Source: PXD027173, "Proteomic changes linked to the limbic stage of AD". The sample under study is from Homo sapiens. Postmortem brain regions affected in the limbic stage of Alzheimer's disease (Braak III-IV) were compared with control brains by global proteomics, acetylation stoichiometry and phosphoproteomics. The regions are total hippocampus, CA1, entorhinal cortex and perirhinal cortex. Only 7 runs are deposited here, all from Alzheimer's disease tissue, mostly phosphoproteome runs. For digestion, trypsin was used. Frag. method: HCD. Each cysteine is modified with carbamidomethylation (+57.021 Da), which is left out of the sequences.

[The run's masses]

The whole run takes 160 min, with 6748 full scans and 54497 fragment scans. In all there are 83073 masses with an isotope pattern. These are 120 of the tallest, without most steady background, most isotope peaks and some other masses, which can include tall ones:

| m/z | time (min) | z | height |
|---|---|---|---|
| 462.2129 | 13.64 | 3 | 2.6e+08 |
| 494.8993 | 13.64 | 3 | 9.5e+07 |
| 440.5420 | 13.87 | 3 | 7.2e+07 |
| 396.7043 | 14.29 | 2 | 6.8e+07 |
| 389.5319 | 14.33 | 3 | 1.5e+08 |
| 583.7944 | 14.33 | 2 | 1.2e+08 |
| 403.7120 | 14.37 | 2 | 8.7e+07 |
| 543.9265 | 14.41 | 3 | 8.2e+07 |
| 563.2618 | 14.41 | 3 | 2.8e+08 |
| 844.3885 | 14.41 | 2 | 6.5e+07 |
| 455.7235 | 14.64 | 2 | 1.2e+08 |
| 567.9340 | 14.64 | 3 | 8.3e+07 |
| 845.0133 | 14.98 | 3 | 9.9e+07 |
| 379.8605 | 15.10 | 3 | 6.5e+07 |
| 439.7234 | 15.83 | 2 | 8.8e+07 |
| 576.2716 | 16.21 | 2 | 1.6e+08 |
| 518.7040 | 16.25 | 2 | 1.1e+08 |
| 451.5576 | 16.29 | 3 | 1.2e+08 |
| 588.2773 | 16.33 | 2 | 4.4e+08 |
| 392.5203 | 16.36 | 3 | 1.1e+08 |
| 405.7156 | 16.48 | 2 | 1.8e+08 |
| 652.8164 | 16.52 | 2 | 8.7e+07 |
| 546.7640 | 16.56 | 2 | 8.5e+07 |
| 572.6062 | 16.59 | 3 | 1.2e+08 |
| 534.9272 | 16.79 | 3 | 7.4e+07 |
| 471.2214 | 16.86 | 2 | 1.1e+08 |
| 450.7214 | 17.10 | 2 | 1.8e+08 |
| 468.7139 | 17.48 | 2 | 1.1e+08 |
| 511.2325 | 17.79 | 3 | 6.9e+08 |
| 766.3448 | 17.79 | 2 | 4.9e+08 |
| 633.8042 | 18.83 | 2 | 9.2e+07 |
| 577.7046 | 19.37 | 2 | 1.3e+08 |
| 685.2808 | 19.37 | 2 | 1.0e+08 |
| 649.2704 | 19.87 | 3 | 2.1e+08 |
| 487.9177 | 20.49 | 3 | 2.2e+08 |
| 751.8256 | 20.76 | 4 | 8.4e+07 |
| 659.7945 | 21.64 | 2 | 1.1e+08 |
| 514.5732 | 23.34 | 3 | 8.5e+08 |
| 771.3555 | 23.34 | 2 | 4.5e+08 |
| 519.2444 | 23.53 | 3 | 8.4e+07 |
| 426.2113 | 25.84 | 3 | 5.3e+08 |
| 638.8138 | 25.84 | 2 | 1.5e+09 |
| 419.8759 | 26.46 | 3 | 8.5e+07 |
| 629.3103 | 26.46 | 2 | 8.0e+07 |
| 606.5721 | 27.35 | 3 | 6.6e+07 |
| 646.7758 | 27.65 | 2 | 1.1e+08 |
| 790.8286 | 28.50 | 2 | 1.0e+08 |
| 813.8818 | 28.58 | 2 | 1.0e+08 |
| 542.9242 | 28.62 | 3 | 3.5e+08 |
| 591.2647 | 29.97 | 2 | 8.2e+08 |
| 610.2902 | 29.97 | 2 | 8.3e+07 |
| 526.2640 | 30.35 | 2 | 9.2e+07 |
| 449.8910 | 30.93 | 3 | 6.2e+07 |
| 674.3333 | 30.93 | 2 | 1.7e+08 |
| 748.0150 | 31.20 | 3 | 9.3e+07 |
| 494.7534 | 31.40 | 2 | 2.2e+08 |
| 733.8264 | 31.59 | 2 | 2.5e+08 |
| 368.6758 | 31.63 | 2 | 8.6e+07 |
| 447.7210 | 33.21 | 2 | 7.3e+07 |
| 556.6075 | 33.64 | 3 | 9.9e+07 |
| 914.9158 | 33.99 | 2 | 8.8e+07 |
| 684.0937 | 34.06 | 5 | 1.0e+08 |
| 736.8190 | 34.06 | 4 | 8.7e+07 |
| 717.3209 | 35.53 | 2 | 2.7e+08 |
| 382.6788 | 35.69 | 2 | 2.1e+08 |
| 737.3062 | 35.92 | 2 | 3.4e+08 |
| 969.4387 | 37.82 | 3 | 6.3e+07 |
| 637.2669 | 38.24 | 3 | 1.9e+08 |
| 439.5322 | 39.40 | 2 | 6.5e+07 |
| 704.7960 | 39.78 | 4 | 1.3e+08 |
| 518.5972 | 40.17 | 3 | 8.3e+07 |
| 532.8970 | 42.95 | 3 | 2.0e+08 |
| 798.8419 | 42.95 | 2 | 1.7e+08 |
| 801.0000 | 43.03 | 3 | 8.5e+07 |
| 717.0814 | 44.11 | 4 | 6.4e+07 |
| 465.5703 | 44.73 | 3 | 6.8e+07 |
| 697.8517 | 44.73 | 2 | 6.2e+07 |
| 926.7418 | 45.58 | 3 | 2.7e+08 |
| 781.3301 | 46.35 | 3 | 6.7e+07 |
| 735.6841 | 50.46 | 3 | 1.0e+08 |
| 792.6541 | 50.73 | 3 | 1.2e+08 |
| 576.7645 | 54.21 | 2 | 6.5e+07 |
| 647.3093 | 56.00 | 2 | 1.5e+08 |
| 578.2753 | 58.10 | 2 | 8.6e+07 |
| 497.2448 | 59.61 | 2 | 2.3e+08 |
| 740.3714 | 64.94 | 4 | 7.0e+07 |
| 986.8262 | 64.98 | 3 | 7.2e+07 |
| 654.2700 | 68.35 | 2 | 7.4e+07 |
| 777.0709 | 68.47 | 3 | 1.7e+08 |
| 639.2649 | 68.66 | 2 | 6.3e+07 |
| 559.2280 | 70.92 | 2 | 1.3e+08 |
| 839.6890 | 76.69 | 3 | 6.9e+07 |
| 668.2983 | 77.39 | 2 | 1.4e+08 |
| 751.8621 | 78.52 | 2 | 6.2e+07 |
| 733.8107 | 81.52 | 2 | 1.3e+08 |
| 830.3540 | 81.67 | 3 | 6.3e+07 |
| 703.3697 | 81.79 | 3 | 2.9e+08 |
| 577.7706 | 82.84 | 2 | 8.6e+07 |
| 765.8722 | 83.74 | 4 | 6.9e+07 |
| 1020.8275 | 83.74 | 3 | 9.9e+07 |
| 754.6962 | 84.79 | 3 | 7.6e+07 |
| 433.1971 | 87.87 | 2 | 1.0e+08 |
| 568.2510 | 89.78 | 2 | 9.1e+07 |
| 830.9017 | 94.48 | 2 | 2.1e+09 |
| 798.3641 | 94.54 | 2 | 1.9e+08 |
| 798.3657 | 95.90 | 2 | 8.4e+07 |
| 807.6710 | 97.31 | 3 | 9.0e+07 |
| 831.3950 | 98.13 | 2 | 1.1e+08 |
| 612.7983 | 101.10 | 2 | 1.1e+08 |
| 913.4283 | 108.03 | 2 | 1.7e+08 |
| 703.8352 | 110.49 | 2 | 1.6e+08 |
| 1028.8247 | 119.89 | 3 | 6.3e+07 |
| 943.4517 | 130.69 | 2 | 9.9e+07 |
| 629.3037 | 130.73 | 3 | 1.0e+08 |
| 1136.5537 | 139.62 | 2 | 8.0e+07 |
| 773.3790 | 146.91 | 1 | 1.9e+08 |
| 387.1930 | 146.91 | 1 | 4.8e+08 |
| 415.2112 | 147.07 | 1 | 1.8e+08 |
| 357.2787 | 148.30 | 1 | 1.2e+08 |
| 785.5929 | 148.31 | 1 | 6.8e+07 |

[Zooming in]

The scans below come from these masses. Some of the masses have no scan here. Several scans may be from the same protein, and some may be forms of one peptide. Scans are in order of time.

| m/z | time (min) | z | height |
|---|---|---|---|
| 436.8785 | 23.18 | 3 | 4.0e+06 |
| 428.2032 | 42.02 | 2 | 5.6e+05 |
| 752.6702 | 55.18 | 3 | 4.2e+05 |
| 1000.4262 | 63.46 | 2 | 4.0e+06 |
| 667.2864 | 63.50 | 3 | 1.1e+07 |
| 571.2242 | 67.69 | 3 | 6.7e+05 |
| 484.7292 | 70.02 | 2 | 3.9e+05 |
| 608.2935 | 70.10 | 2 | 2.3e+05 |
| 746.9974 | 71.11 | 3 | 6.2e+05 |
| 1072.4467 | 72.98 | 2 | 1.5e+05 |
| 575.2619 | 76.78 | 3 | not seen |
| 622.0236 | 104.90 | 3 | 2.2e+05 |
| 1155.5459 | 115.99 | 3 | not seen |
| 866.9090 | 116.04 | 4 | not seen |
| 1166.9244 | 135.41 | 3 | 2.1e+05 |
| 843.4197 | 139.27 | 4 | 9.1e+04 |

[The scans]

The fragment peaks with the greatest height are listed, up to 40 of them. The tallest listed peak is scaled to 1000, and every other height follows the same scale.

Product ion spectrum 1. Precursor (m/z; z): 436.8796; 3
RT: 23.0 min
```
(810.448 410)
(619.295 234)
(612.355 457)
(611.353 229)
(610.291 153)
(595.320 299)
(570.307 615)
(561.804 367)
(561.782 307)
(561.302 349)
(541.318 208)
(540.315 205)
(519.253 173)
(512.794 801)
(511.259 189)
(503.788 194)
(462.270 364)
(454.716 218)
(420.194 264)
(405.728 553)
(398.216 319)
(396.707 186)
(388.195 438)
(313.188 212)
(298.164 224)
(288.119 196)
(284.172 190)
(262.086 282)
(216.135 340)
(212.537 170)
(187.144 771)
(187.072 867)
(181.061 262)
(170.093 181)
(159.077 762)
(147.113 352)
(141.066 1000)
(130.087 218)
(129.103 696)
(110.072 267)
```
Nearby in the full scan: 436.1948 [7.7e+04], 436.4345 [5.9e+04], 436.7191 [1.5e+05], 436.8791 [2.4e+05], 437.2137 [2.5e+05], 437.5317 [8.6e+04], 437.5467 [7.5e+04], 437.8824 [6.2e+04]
Proposed peptide: ADTISKS[Phospho]ELHK (probable, 95%)
Source protein: Septin-8 (SEPTIN8, Q92599)
Peak labels: 187.07 [b2] | 512.79 [y9-H3PO4^2+] | 159.08 [a2] | 129.10 [y1-H2O] | 570.31 [y10-H3PO4^2+] | 405.73 [y7-H3PO4^2+] | 810.45 [y7-H3PO4] | 462.27 [y8-H3PO4^2+] | 147.11 [y1] | 216.14 [int SK] | 561.78 [y9^2+] | 595.32 [y5-H3PO4] | 110.07 [H immonium] | 619.30 [y10^2+] | 298.16 [y5-H3PO4^2+] | 130.09 [y1-NH3] | 454.72 [y7^2+] | 288.12 [b3] | 284.17 [y2] | 511.26 [y8^2+] | 610.29 [y10-H2O^2+]

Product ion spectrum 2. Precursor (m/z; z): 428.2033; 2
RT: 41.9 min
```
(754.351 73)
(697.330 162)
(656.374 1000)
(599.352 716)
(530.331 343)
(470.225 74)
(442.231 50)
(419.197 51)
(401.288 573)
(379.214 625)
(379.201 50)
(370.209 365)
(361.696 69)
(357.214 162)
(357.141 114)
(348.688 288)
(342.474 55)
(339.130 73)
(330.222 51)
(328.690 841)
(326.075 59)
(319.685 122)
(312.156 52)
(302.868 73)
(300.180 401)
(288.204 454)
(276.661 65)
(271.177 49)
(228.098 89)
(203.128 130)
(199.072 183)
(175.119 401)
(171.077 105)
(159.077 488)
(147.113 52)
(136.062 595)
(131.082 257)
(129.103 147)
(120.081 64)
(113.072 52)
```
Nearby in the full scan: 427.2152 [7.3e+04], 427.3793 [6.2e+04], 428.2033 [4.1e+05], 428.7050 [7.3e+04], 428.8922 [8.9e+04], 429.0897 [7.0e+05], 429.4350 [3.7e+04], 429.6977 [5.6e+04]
Proposed peptide: TGS[Phospho]EIIR (confident, 99%)
Source protein: Synaptotagmin-like protein 4 (SYTL4, Q96C24)
Peak labels: 656.37 [y6-H3PO4] | 328.69 [y6-H3PO4^2+] | 599.35 [y5-H3PO4] | 379.21 [p-H3PO4^2+] | 401.29 [y3] | 159.08 [b2] | 288.20 [y2] | 175.12 [y1] | 300.18 [y5-H3PO4^2+] | 530.33 [y4] | 131.08 [a2] | 697.33 [y5] | 357.14 [b4-H3PO4] | 228.10 [b3-H3PO4] | 470.23 [b5-H3PO4] | 754.35 [y6] | 326.08 [b3] | 419.20 [p-H2O^2+] | 271.18 [y2-NH3]

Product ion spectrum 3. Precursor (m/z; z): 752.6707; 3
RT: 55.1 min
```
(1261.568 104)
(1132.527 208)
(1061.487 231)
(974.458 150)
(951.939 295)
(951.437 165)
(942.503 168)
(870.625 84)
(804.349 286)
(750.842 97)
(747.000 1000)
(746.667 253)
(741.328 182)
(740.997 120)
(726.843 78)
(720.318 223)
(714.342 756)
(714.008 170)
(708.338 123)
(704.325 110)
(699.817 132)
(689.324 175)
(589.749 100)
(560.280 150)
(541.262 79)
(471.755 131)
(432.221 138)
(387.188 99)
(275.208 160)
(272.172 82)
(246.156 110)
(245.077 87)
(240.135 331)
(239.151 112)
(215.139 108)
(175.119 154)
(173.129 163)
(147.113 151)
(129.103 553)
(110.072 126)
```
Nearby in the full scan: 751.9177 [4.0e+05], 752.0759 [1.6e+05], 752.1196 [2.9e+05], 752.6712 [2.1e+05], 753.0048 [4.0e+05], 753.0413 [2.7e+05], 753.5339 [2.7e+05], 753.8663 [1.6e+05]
Proposed peptide: QKGS[Phospho]YLTHEASGLDEQGEAR (possible, 60%); QKGSYLT[Phospho]HEASGLDEQGEAR (unlikely, 35%)
Too few site-determining ions to place the modification firmly.
Source protein: Cell adhesion molecule 4 (CADM4, Q8NFZ8)
Peak labels (best match): 747.00 [p-NH3^3+] | 240.14 [b2-NH3] | 951.94 [y18-H3PO4^2+ M+1] | 804.35 [y7] | 746.67 [p-H2O^3+] | 1061.49 [y10] | 1132.53 [y11] | 689.32 [y6] | 951.44 [y18-H3PO4^2+] | 175.12 [y1] | 560.28 [y5] | 974.46 [y9] | 432.22 [y4] | 699.82 [y13^2+] | 110.07 [H immonium] | 239.15 [b2-H2O] | 246.16 [y2] | 215.14 [int LT] | 1261.57 [y12] | 589.75 [b10-NH3^2+] | 245.08 [int DE]

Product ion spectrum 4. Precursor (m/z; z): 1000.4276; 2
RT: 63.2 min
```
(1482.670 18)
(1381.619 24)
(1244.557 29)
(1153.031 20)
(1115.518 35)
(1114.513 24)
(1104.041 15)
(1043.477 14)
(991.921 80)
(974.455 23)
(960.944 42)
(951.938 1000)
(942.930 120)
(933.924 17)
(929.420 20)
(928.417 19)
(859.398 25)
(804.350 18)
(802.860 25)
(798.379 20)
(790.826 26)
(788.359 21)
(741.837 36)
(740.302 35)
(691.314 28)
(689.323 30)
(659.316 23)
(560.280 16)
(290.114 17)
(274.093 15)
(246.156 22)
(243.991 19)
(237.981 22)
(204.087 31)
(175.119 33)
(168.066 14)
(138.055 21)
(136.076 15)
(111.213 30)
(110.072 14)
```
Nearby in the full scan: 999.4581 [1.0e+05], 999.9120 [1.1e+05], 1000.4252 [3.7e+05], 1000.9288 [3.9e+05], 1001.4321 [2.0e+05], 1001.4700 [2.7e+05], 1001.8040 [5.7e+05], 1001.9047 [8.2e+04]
Proposed peptide: GSYLTHEAS[Phospho]GLDEQGEAR (confident, 99%)
Source protein: Cell adhesion molecule 4 (CADM4, Q8NFZ8)
Peak labels: 991.92 [p-NH3^2+] | 175.12 [y1] | 689.32 [y6] | 859.40 [b8] | 1114.51 [y11-H3PO4] | 974.46 [y9] | 659.32 [b6] | 246.16 [y2] | 788.36 [b7] | 929.42 [b9-H3PO4 M+1] | 928.42 [b9-H3PO4] | 804.35 [y7] | 290.11 [b3-H2O] | 560.28 [y5] | 136.08 [Y immonium] | 1043.48 [y10-H3PO4] | 110.07 [H immonium]

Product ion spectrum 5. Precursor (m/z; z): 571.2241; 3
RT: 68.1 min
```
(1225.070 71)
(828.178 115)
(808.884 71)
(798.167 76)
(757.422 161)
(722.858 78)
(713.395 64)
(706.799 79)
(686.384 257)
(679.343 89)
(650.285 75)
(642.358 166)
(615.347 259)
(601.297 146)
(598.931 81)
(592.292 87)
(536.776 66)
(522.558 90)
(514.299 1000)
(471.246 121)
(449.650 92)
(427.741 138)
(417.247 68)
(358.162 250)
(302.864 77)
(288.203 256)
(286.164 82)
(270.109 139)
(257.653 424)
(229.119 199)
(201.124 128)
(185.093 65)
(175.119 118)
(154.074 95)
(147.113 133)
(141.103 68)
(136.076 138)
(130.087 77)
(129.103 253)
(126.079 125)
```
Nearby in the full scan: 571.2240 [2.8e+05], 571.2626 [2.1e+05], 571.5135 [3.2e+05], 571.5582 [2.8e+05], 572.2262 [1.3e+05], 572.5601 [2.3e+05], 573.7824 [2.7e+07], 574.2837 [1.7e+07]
Proposed peptide: none found

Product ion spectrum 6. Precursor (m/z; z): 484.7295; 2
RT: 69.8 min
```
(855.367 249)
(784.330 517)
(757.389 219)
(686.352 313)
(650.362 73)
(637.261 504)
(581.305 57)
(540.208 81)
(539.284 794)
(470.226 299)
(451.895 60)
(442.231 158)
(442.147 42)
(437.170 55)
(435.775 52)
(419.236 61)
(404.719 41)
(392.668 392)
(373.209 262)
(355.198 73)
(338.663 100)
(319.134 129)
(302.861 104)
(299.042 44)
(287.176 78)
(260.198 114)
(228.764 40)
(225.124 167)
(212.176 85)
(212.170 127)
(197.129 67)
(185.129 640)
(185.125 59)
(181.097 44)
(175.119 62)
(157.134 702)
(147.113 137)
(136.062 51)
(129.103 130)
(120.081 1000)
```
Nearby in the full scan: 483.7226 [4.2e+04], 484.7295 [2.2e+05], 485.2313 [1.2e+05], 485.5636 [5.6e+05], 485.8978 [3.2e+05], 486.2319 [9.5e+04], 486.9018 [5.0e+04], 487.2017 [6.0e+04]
Proposed peptide: LAFPS[Phospho]PEK (confident, 99%)
Source protein: Ran GTPase-activating protein 1 (RANGAP1, P46060)
Peak labels: 120.08 [F immonium] | 539.28 [y5-H3PO4] | 157.13 [a2] | 185.13 [b2] | 784.33 [y6] | 637.26 [y5] | 392.67 [y6^2+] | 686.35 [y6-H3PO4] | 373.21 [y3] | 855.37 [y7] | 757.39 [y7-H3PO4] | 442.23 [y4-H3PO4] | 147.11 [y1] | 129.10 [y1-H2O] | 319.13 [y5^2+] | 540.21 [y4] | 355.20 [y3-H2O]

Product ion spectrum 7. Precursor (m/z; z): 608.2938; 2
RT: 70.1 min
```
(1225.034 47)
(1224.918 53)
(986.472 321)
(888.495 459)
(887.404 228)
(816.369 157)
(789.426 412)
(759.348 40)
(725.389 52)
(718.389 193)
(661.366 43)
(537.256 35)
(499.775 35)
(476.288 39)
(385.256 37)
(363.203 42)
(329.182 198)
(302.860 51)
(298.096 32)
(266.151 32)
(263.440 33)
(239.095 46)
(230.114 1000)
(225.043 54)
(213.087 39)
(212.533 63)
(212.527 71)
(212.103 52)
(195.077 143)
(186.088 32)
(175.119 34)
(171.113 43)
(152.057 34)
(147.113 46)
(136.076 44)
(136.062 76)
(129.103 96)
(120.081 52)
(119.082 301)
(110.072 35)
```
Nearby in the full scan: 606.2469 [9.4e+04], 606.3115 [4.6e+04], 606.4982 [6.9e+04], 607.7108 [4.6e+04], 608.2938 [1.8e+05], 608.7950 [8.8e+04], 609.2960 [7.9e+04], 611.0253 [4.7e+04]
Proposed peptide: TQVAGGQLS[Phospho]FK (confident, 99%)
Source protein: Ran GTPase-activating protein 1 (RANGAP1, P46060)
Peak labels: 230.11 [b2] | 888.50 [y9-H3PO4] | 789.43 [y8-H3PO4] | 986.47 [y9] | 887.40 [y8] | 329.18 [b3] | 718.39 [y7-H3PO4] | 816.37 [y7] | 129.10 [y1-H2O] | 120.08 [F immonium] | 212.10 [b2-H2O] | 147.11 [y1] | 171.11 [int VA] | 661.37 [y6-H3PO4] | 363.20 [y3-H3PO4] | 759.35 [y6] | 476.29 [y4-H3PO4] | 213.09 [b2-NH3] | 186.09 [int GQ]

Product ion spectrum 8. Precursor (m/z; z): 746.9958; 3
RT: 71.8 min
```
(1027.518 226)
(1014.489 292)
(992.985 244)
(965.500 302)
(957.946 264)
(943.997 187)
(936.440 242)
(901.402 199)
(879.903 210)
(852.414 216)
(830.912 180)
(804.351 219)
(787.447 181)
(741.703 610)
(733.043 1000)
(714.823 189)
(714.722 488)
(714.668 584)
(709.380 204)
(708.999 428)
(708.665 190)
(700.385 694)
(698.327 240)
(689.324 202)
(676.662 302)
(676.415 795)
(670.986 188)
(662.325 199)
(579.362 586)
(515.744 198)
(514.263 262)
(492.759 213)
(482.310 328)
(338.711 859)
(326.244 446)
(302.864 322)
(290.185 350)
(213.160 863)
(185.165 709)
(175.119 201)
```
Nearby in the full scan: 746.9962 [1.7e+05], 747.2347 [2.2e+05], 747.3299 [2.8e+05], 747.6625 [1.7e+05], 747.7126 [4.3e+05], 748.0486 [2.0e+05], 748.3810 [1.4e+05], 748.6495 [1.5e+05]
Proposed peptide: [Gln->pyro-Glu]-QKGSY[Phospho]LTHEASGLDEQGEAR (possible, 45%); [Gln->pyro-Glu]-QKGSYLTHEAS[Phospho]GLDEQGEAR (unlikely, 5%)
Too few site-determining ions to place the modification firmly.
Source protein: Cell adhesion molecule 4 (CADM4, Q8NFZ8), if the peptide is right
Peak labels (best match): 804.35 [y7] | 689.32 [y6] | 175.12 [y1]

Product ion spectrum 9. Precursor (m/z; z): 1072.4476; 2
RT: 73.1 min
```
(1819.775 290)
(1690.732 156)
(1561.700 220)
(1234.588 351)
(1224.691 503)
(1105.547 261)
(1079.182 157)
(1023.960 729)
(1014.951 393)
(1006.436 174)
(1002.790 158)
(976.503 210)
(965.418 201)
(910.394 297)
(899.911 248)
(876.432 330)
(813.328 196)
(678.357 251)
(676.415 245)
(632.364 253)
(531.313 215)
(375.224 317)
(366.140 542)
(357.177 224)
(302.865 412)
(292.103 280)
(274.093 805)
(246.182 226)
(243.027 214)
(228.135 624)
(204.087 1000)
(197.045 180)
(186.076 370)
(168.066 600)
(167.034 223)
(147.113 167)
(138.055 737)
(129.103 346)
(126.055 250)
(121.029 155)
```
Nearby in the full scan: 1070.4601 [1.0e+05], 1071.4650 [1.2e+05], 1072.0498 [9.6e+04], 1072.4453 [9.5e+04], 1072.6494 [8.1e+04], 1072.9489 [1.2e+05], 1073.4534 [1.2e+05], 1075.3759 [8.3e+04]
Proposed peptide: VQEES[Phospho]EEEEVDETGVEVK (confident, 99%)
Source protein: Nascent polypeptide-associated complex subunit alpha, muscle-specific form (NACA, E9PAV3) (or a close relative)
Peak labels: 228.14 [b2] | 129.10 [y1-H2O] | 876.43 [y8] | 375.22 [y3] | 632.36 [y6] | 246.18 [y2] | 357.18 [b3] | 531.31 [y5] | 813.33 [b7-H3PO4] | 147.11 [y1]

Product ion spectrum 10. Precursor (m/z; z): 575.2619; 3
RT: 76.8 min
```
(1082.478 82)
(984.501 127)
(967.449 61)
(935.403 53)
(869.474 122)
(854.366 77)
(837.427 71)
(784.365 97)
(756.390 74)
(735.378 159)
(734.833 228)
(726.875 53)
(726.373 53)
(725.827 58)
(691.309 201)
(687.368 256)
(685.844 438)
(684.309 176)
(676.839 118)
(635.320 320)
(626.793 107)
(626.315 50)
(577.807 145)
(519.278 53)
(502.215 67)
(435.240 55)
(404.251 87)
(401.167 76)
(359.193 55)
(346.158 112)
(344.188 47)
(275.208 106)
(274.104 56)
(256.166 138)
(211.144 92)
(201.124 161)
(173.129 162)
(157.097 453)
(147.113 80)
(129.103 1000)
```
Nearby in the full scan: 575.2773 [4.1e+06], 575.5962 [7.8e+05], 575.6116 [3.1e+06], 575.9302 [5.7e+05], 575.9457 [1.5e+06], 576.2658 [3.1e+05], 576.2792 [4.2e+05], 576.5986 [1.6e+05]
Proposed peptide: ISSFETFGS[Phospho]SQLPDK with an M+1 precursor (likely, 80%)
Peak labels: 129.10 [y1-H2O] | 687.37 [y6] | 173.13 [a2] | 201.12 [b2] | 147.11 [y1] | 854.37 [y7] | 756.39 [y7-H3PO4] | 359.19 [y3] | 344.19 [y6^2+]

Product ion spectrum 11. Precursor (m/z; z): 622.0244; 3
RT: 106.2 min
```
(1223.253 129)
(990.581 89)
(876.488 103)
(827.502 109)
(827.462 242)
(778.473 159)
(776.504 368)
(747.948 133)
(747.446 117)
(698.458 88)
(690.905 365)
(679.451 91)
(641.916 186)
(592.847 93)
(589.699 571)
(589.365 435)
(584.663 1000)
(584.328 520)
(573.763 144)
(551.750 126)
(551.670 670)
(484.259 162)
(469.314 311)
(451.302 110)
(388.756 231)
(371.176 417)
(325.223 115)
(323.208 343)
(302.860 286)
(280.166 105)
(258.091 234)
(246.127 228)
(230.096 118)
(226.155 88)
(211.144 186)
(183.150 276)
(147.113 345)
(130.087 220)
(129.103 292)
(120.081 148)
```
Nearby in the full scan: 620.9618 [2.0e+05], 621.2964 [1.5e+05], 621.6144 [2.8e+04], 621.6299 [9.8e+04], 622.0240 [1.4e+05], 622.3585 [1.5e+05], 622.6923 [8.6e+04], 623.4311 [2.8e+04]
Proposed peptide: LPCLPVKLS[Phospho]PPLPPKK (confident, 99%)
Source protein: Phosphatase and actin regulator 1 (PHACTR1, Q9C0D0)
Peak labels: 589.70 [p-H3PO4^3+ M+1] | 584.33 [y10-NH3^2+] | 589.37 [p-H3PO4^3+] | 371.18 [b3] | 776.50 [y7] | 690.91 [y12^2+] | 147.11 [y1] | 323.21 [int PPK] | 469.31 [y4] | 129.10 [y1-H2O] | 183.15 [a2] | 827.46 [y14^2+] | 258.09 [int PC] | 388.76 [y7^2+] | 130.09 [y1-NH3] | 211.14 [b2] | 641.92 [y12-H3PO4^2+] | 484.26 [b4] | 778.47 [y14-H3PO4^2+] | 747.95 [y13^2+ M+1] | 230.10 [int PC-CO] | 747.45 [y13^2+] | 325.22 [int PVK] | 451.30 [y4-H2O] | 592.85 [y10^2+] | 679.45 [y6] | 990.58 [b9-H3PO4] | 226.16 [int PK] | 698.46 [y13-H3PO4^2+]

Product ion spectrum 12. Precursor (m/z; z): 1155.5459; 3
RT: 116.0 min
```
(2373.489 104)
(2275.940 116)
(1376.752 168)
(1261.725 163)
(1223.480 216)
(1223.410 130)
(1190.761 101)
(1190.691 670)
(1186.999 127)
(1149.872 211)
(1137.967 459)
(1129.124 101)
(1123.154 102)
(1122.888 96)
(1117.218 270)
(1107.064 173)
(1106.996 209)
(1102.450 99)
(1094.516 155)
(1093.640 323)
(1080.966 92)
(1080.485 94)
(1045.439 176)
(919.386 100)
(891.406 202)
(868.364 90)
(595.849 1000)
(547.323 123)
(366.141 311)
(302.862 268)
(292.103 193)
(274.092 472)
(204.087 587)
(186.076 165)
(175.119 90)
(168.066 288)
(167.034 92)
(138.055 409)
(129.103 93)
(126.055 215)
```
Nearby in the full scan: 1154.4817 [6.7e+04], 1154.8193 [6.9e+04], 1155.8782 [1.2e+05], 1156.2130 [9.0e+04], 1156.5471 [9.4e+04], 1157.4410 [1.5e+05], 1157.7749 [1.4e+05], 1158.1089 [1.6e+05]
Proposed peptide: S[Phospho]PSSPIHEEDEEKLSEDVDAPPPLGGAELALR (possible, 40%); SPSS[Phospho]PIHEEDEEKLSEDVDAPPPLGGAELALR (unlikely, 15%)
Too few site-determining ions to place the modification firmly.
Source protein: E3 ubiquitin-protein ligase MGRN1 (MGRN1, O60291), if the peptide is right
Peak labels (best match): 595.85 [y12^2+] | 1190.69 [y12] | 1137.97 [b20^2+] | 1093.64 [y11] | 1149.87 [p-NH3^3+] | 1376.75 [y14] | 1261.73 [y13] | 547.32 [y11^2+] | 1102.45 [b19^2+] | 1122.89 [p-H3PO4^3+] | 175.12 [y1]

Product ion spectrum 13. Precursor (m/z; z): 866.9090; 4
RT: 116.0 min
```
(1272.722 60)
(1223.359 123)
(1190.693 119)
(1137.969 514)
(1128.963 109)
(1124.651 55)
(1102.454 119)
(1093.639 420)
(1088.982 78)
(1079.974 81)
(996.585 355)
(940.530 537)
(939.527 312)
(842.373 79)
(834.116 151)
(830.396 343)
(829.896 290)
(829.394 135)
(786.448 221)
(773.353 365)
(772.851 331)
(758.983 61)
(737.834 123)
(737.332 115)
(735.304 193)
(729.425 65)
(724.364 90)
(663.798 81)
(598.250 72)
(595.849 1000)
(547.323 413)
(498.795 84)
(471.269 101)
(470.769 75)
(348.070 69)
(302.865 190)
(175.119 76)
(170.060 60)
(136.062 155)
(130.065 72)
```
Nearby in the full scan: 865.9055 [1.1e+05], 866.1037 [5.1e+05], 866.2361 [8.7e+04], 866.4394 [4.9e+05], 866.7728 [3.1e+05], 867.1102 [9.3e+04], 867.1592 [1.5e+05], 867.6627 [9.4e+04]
Proposed peptide: S[Phospho]PSSPIHEEDEEKLSEDVDAPPPLGGAELALR (unlikely, 25%); SPSS[Phospho]PIHEEDEEKLSEDVDAPPPLGGAELALR (unlikely, 20%); SPS[Phospho]SPIHEEDEEKLSEDVDAPPPLGGAELALR (unlikely, 5%)
Too few site-determining ions to place the modification firmly.
Source protein: E3 ubiquitin-protein ligase MGRN1 (MGRN1, O60291), if the peptide is right
Peak labels (best match): 595.85 [y12^2+] | 1137.97 [b20^2+] | 1093.64 [y11] | 547.32 [y11^2+] | 996.59 [y10] | 786.45 [y8] | 735.30 [b19^3+] | 1102.45 [b19^2+] | 1190.69 [y12] | 1128.96 [b20-H2O^2+] | 498.80 [y10^2+] | 1088.98 [b20-H3PO4^2+] | 175.12 [y1] | 729.43 [y7] | 758.98 [b20^3+]

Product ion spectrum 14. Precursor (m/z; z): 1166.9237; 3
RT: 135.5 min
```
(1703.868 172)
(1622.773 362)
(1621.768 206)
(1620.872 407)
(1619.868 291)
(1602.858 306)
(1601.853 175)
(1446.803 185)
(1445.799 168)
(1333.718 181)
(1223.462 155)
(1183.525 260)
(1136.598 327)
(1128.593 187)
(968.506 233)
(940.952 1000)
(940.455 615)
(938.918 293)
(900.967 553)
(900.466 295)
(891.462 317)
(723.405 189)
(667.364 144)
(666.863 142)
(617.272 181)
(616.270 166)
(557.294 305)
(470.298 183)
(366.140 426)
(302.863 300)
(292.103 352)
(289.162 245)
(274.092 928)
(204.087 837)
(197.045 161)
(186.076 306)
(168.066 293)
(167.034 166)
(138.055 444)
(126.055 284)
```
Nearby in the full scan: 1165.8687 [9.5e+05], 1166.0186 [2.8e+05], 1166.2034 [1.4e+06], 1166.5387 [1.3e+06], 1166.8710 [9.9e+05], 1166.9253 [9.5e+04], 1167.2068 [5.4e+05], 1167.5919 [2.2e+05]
Proposed peptide: KILDPNTGEPAPVLSSPPPADVST[Phospho]FLAFPSPEK (possible, 40%); KILDPNTGEPAPVLSSPPPADVS[Phospho]TFLAFPSPEK (unlikely, 15%)
Too few site-determining ions to place the modification firmly.
Source protein: Ran GTPase-activating protein 1 (RANGAP1, P46060), if the peptide is right
Peak labels (best match): 940.95 [y17^2+ M+1] | 940.46 [y17^2+] | 1620.87 [b16 M+1] | 1136.60 [b11] | 891.46 [y17-H3PO4^2+] | 1602.86 [b16-H2O M+1] | 557.29 [y5] | 1619.87 [b16] | 968.51 [b9] | 723.41 [b14^2+] | 1446.80 [b14 M+1] | 470.30 [b4] | 1601.85 [b16-H2O] | 1445.80 [b14] | 667.36 [b13^2+ M+1] | 666.86 [b13^2+]

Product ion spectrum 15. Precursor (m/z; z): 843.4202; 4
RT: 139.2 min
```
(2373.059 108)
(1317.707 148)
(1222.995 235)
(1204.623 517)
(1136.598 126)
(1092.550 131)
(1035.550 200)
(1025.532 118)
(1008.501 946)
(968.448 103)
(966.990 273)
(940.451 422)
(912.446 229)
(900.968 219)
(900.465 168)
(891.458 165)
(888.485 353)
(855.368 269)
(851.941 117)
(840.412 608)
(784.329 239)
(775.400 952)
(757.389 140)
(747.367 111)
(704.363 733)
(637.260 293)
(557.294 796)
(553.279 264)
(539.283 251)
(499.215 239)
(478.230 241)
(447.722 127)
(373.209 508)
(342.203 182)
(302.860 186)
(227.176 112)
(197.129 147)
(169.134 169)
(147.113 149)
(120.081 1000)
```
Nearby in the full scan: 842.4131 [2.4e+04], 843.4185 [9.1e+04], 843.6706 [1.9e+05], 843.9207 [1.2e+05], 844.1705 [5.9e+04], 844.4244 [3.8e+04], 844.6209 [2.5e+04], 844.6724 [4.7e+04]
Proposed peptide: ILDPNTGEPAPVLSS[Phospho]PPPADVSTFLAFPSPEK (likely, 80%); ILDPNTGEPAPVLSSPPPADVS[Phospho]TFLAFPSPEK (unlikely, 10%); ILDPNTGEPAPVLS[Phospho]SPPPADVSTFLAFPSPEK (unlikely, 10%)
Too few site-determining ions to place the modification firmly.
Source protein: Ran GTPase-activating protein 1 (RANGAP1, P46060)
Peak labels (best match): 120.08 [F immonium] | 775.40 [y7] | 1008.50 [b10] | 557.29 [y5] | 704.36 [y6] | 840.41 [b8] | 1204.62 [b12] | 373.21 [y3] | 888.49 [y8] | 539.28 [y5-H2O] | 478.23 [int PPPAD] | 499.22 [int PNTGE] | 900.97 [y17^2+ M+1] | 1035.55 [y9] | 342.20 [b3] | 169.13 [int PV-CO] | 900.47 [y17^2+] | 891.46 [y17-H2O^2+] | 147.11 [y1] | 1317.71 [b13] | 197.13 [int PV] | 757.39 [y7-H2O] | 1136.60 [y10] | 851.94 [y16^2+] | 227.18 [b2]

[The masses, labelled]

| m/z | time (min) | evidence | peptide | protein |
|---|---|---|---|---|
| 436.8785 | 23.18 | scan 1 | ADTISKS[Phospho]ELHK | SEPTIN8 |
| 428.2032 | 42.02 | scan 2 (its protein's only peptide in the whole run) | TGS[Phospho]EIIR | SYTL4 (rests on one peptide) |
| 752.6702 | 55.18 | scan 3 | QKGS[Phospho]YLTHEASGLDEQGEAR (site uncertain) | CADM4 |
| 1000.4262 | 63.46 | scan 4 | GSYLTHEAS[Phospho]GLDEQGEAR | CADM4 |
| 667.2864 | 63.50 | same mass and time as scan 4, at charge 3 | GSYLTHEAS[Phospho]GLDEQGEAR | CADM4 |
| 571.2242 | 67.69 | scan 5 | unknown | - |
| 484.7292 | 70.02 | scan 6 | LAFPS[Phospho]PEK | RANGAP1 |
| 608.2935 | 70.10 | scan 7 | TQVAGGQLS[Phospho]FK | RANGAP1 |
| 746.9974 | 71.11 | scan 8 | [Gln->pyro-Glu]-QKGSY[Phospho]LTHEASGLDEQGEAR (only a guess) | CADM4, if the peptide is right |
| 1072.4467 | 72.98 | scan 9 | VQEES[Phospho]EEEEVDETGVEVK | NACA (or a close relative) |
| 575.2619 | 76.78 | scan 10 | ISSFETFGS[Phospho]SQLPDK with an M+1 precursor (uncertain) | - |
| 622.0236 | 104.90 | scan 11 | LPCLPVKLS[Phospho]PPLPPKK | PHACTR1 |
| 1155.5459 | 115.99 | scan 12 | S[Phospho]PSSPIHEEDEEKLSEDVDAPPPLGGAELALR (only a guess) | MGRN1, if the peptide is right |
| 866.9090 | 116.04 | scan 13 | S[Phospho]PSSPIHEEDEEKLSEDVDAPPPLGGAELALR (only a guess) | MGRN1, if the peptide is right |
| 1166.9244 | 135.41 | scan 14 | KILDPNTGEPAPVLSSPPPADVST[Phospho]FLAFPSPEK (only a guess) | RANGAP1, if the peptide is right |
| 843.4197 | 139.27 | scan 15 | ILDPNTGEPAPVLSS[Phospho]PPPADVSTFLAFPSPEK (site uncertain) | RANGAP1 |

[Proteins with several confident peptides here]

- Scans 3 and 4: 2 peptides of Cell adhesion molecule 4 (CADM4, Q8NFZ8). These scans cover residues 351-370 of its 388 residues. Scan 8 may belong here too.
- Scans 6, 7 and 15: 3 peptides of Ran GTPase-activating protein 1 (RANGAP1, P46060). These scans cover residues 16-26 and 414-445 of its 587 residues. Scan 14 may belong here too.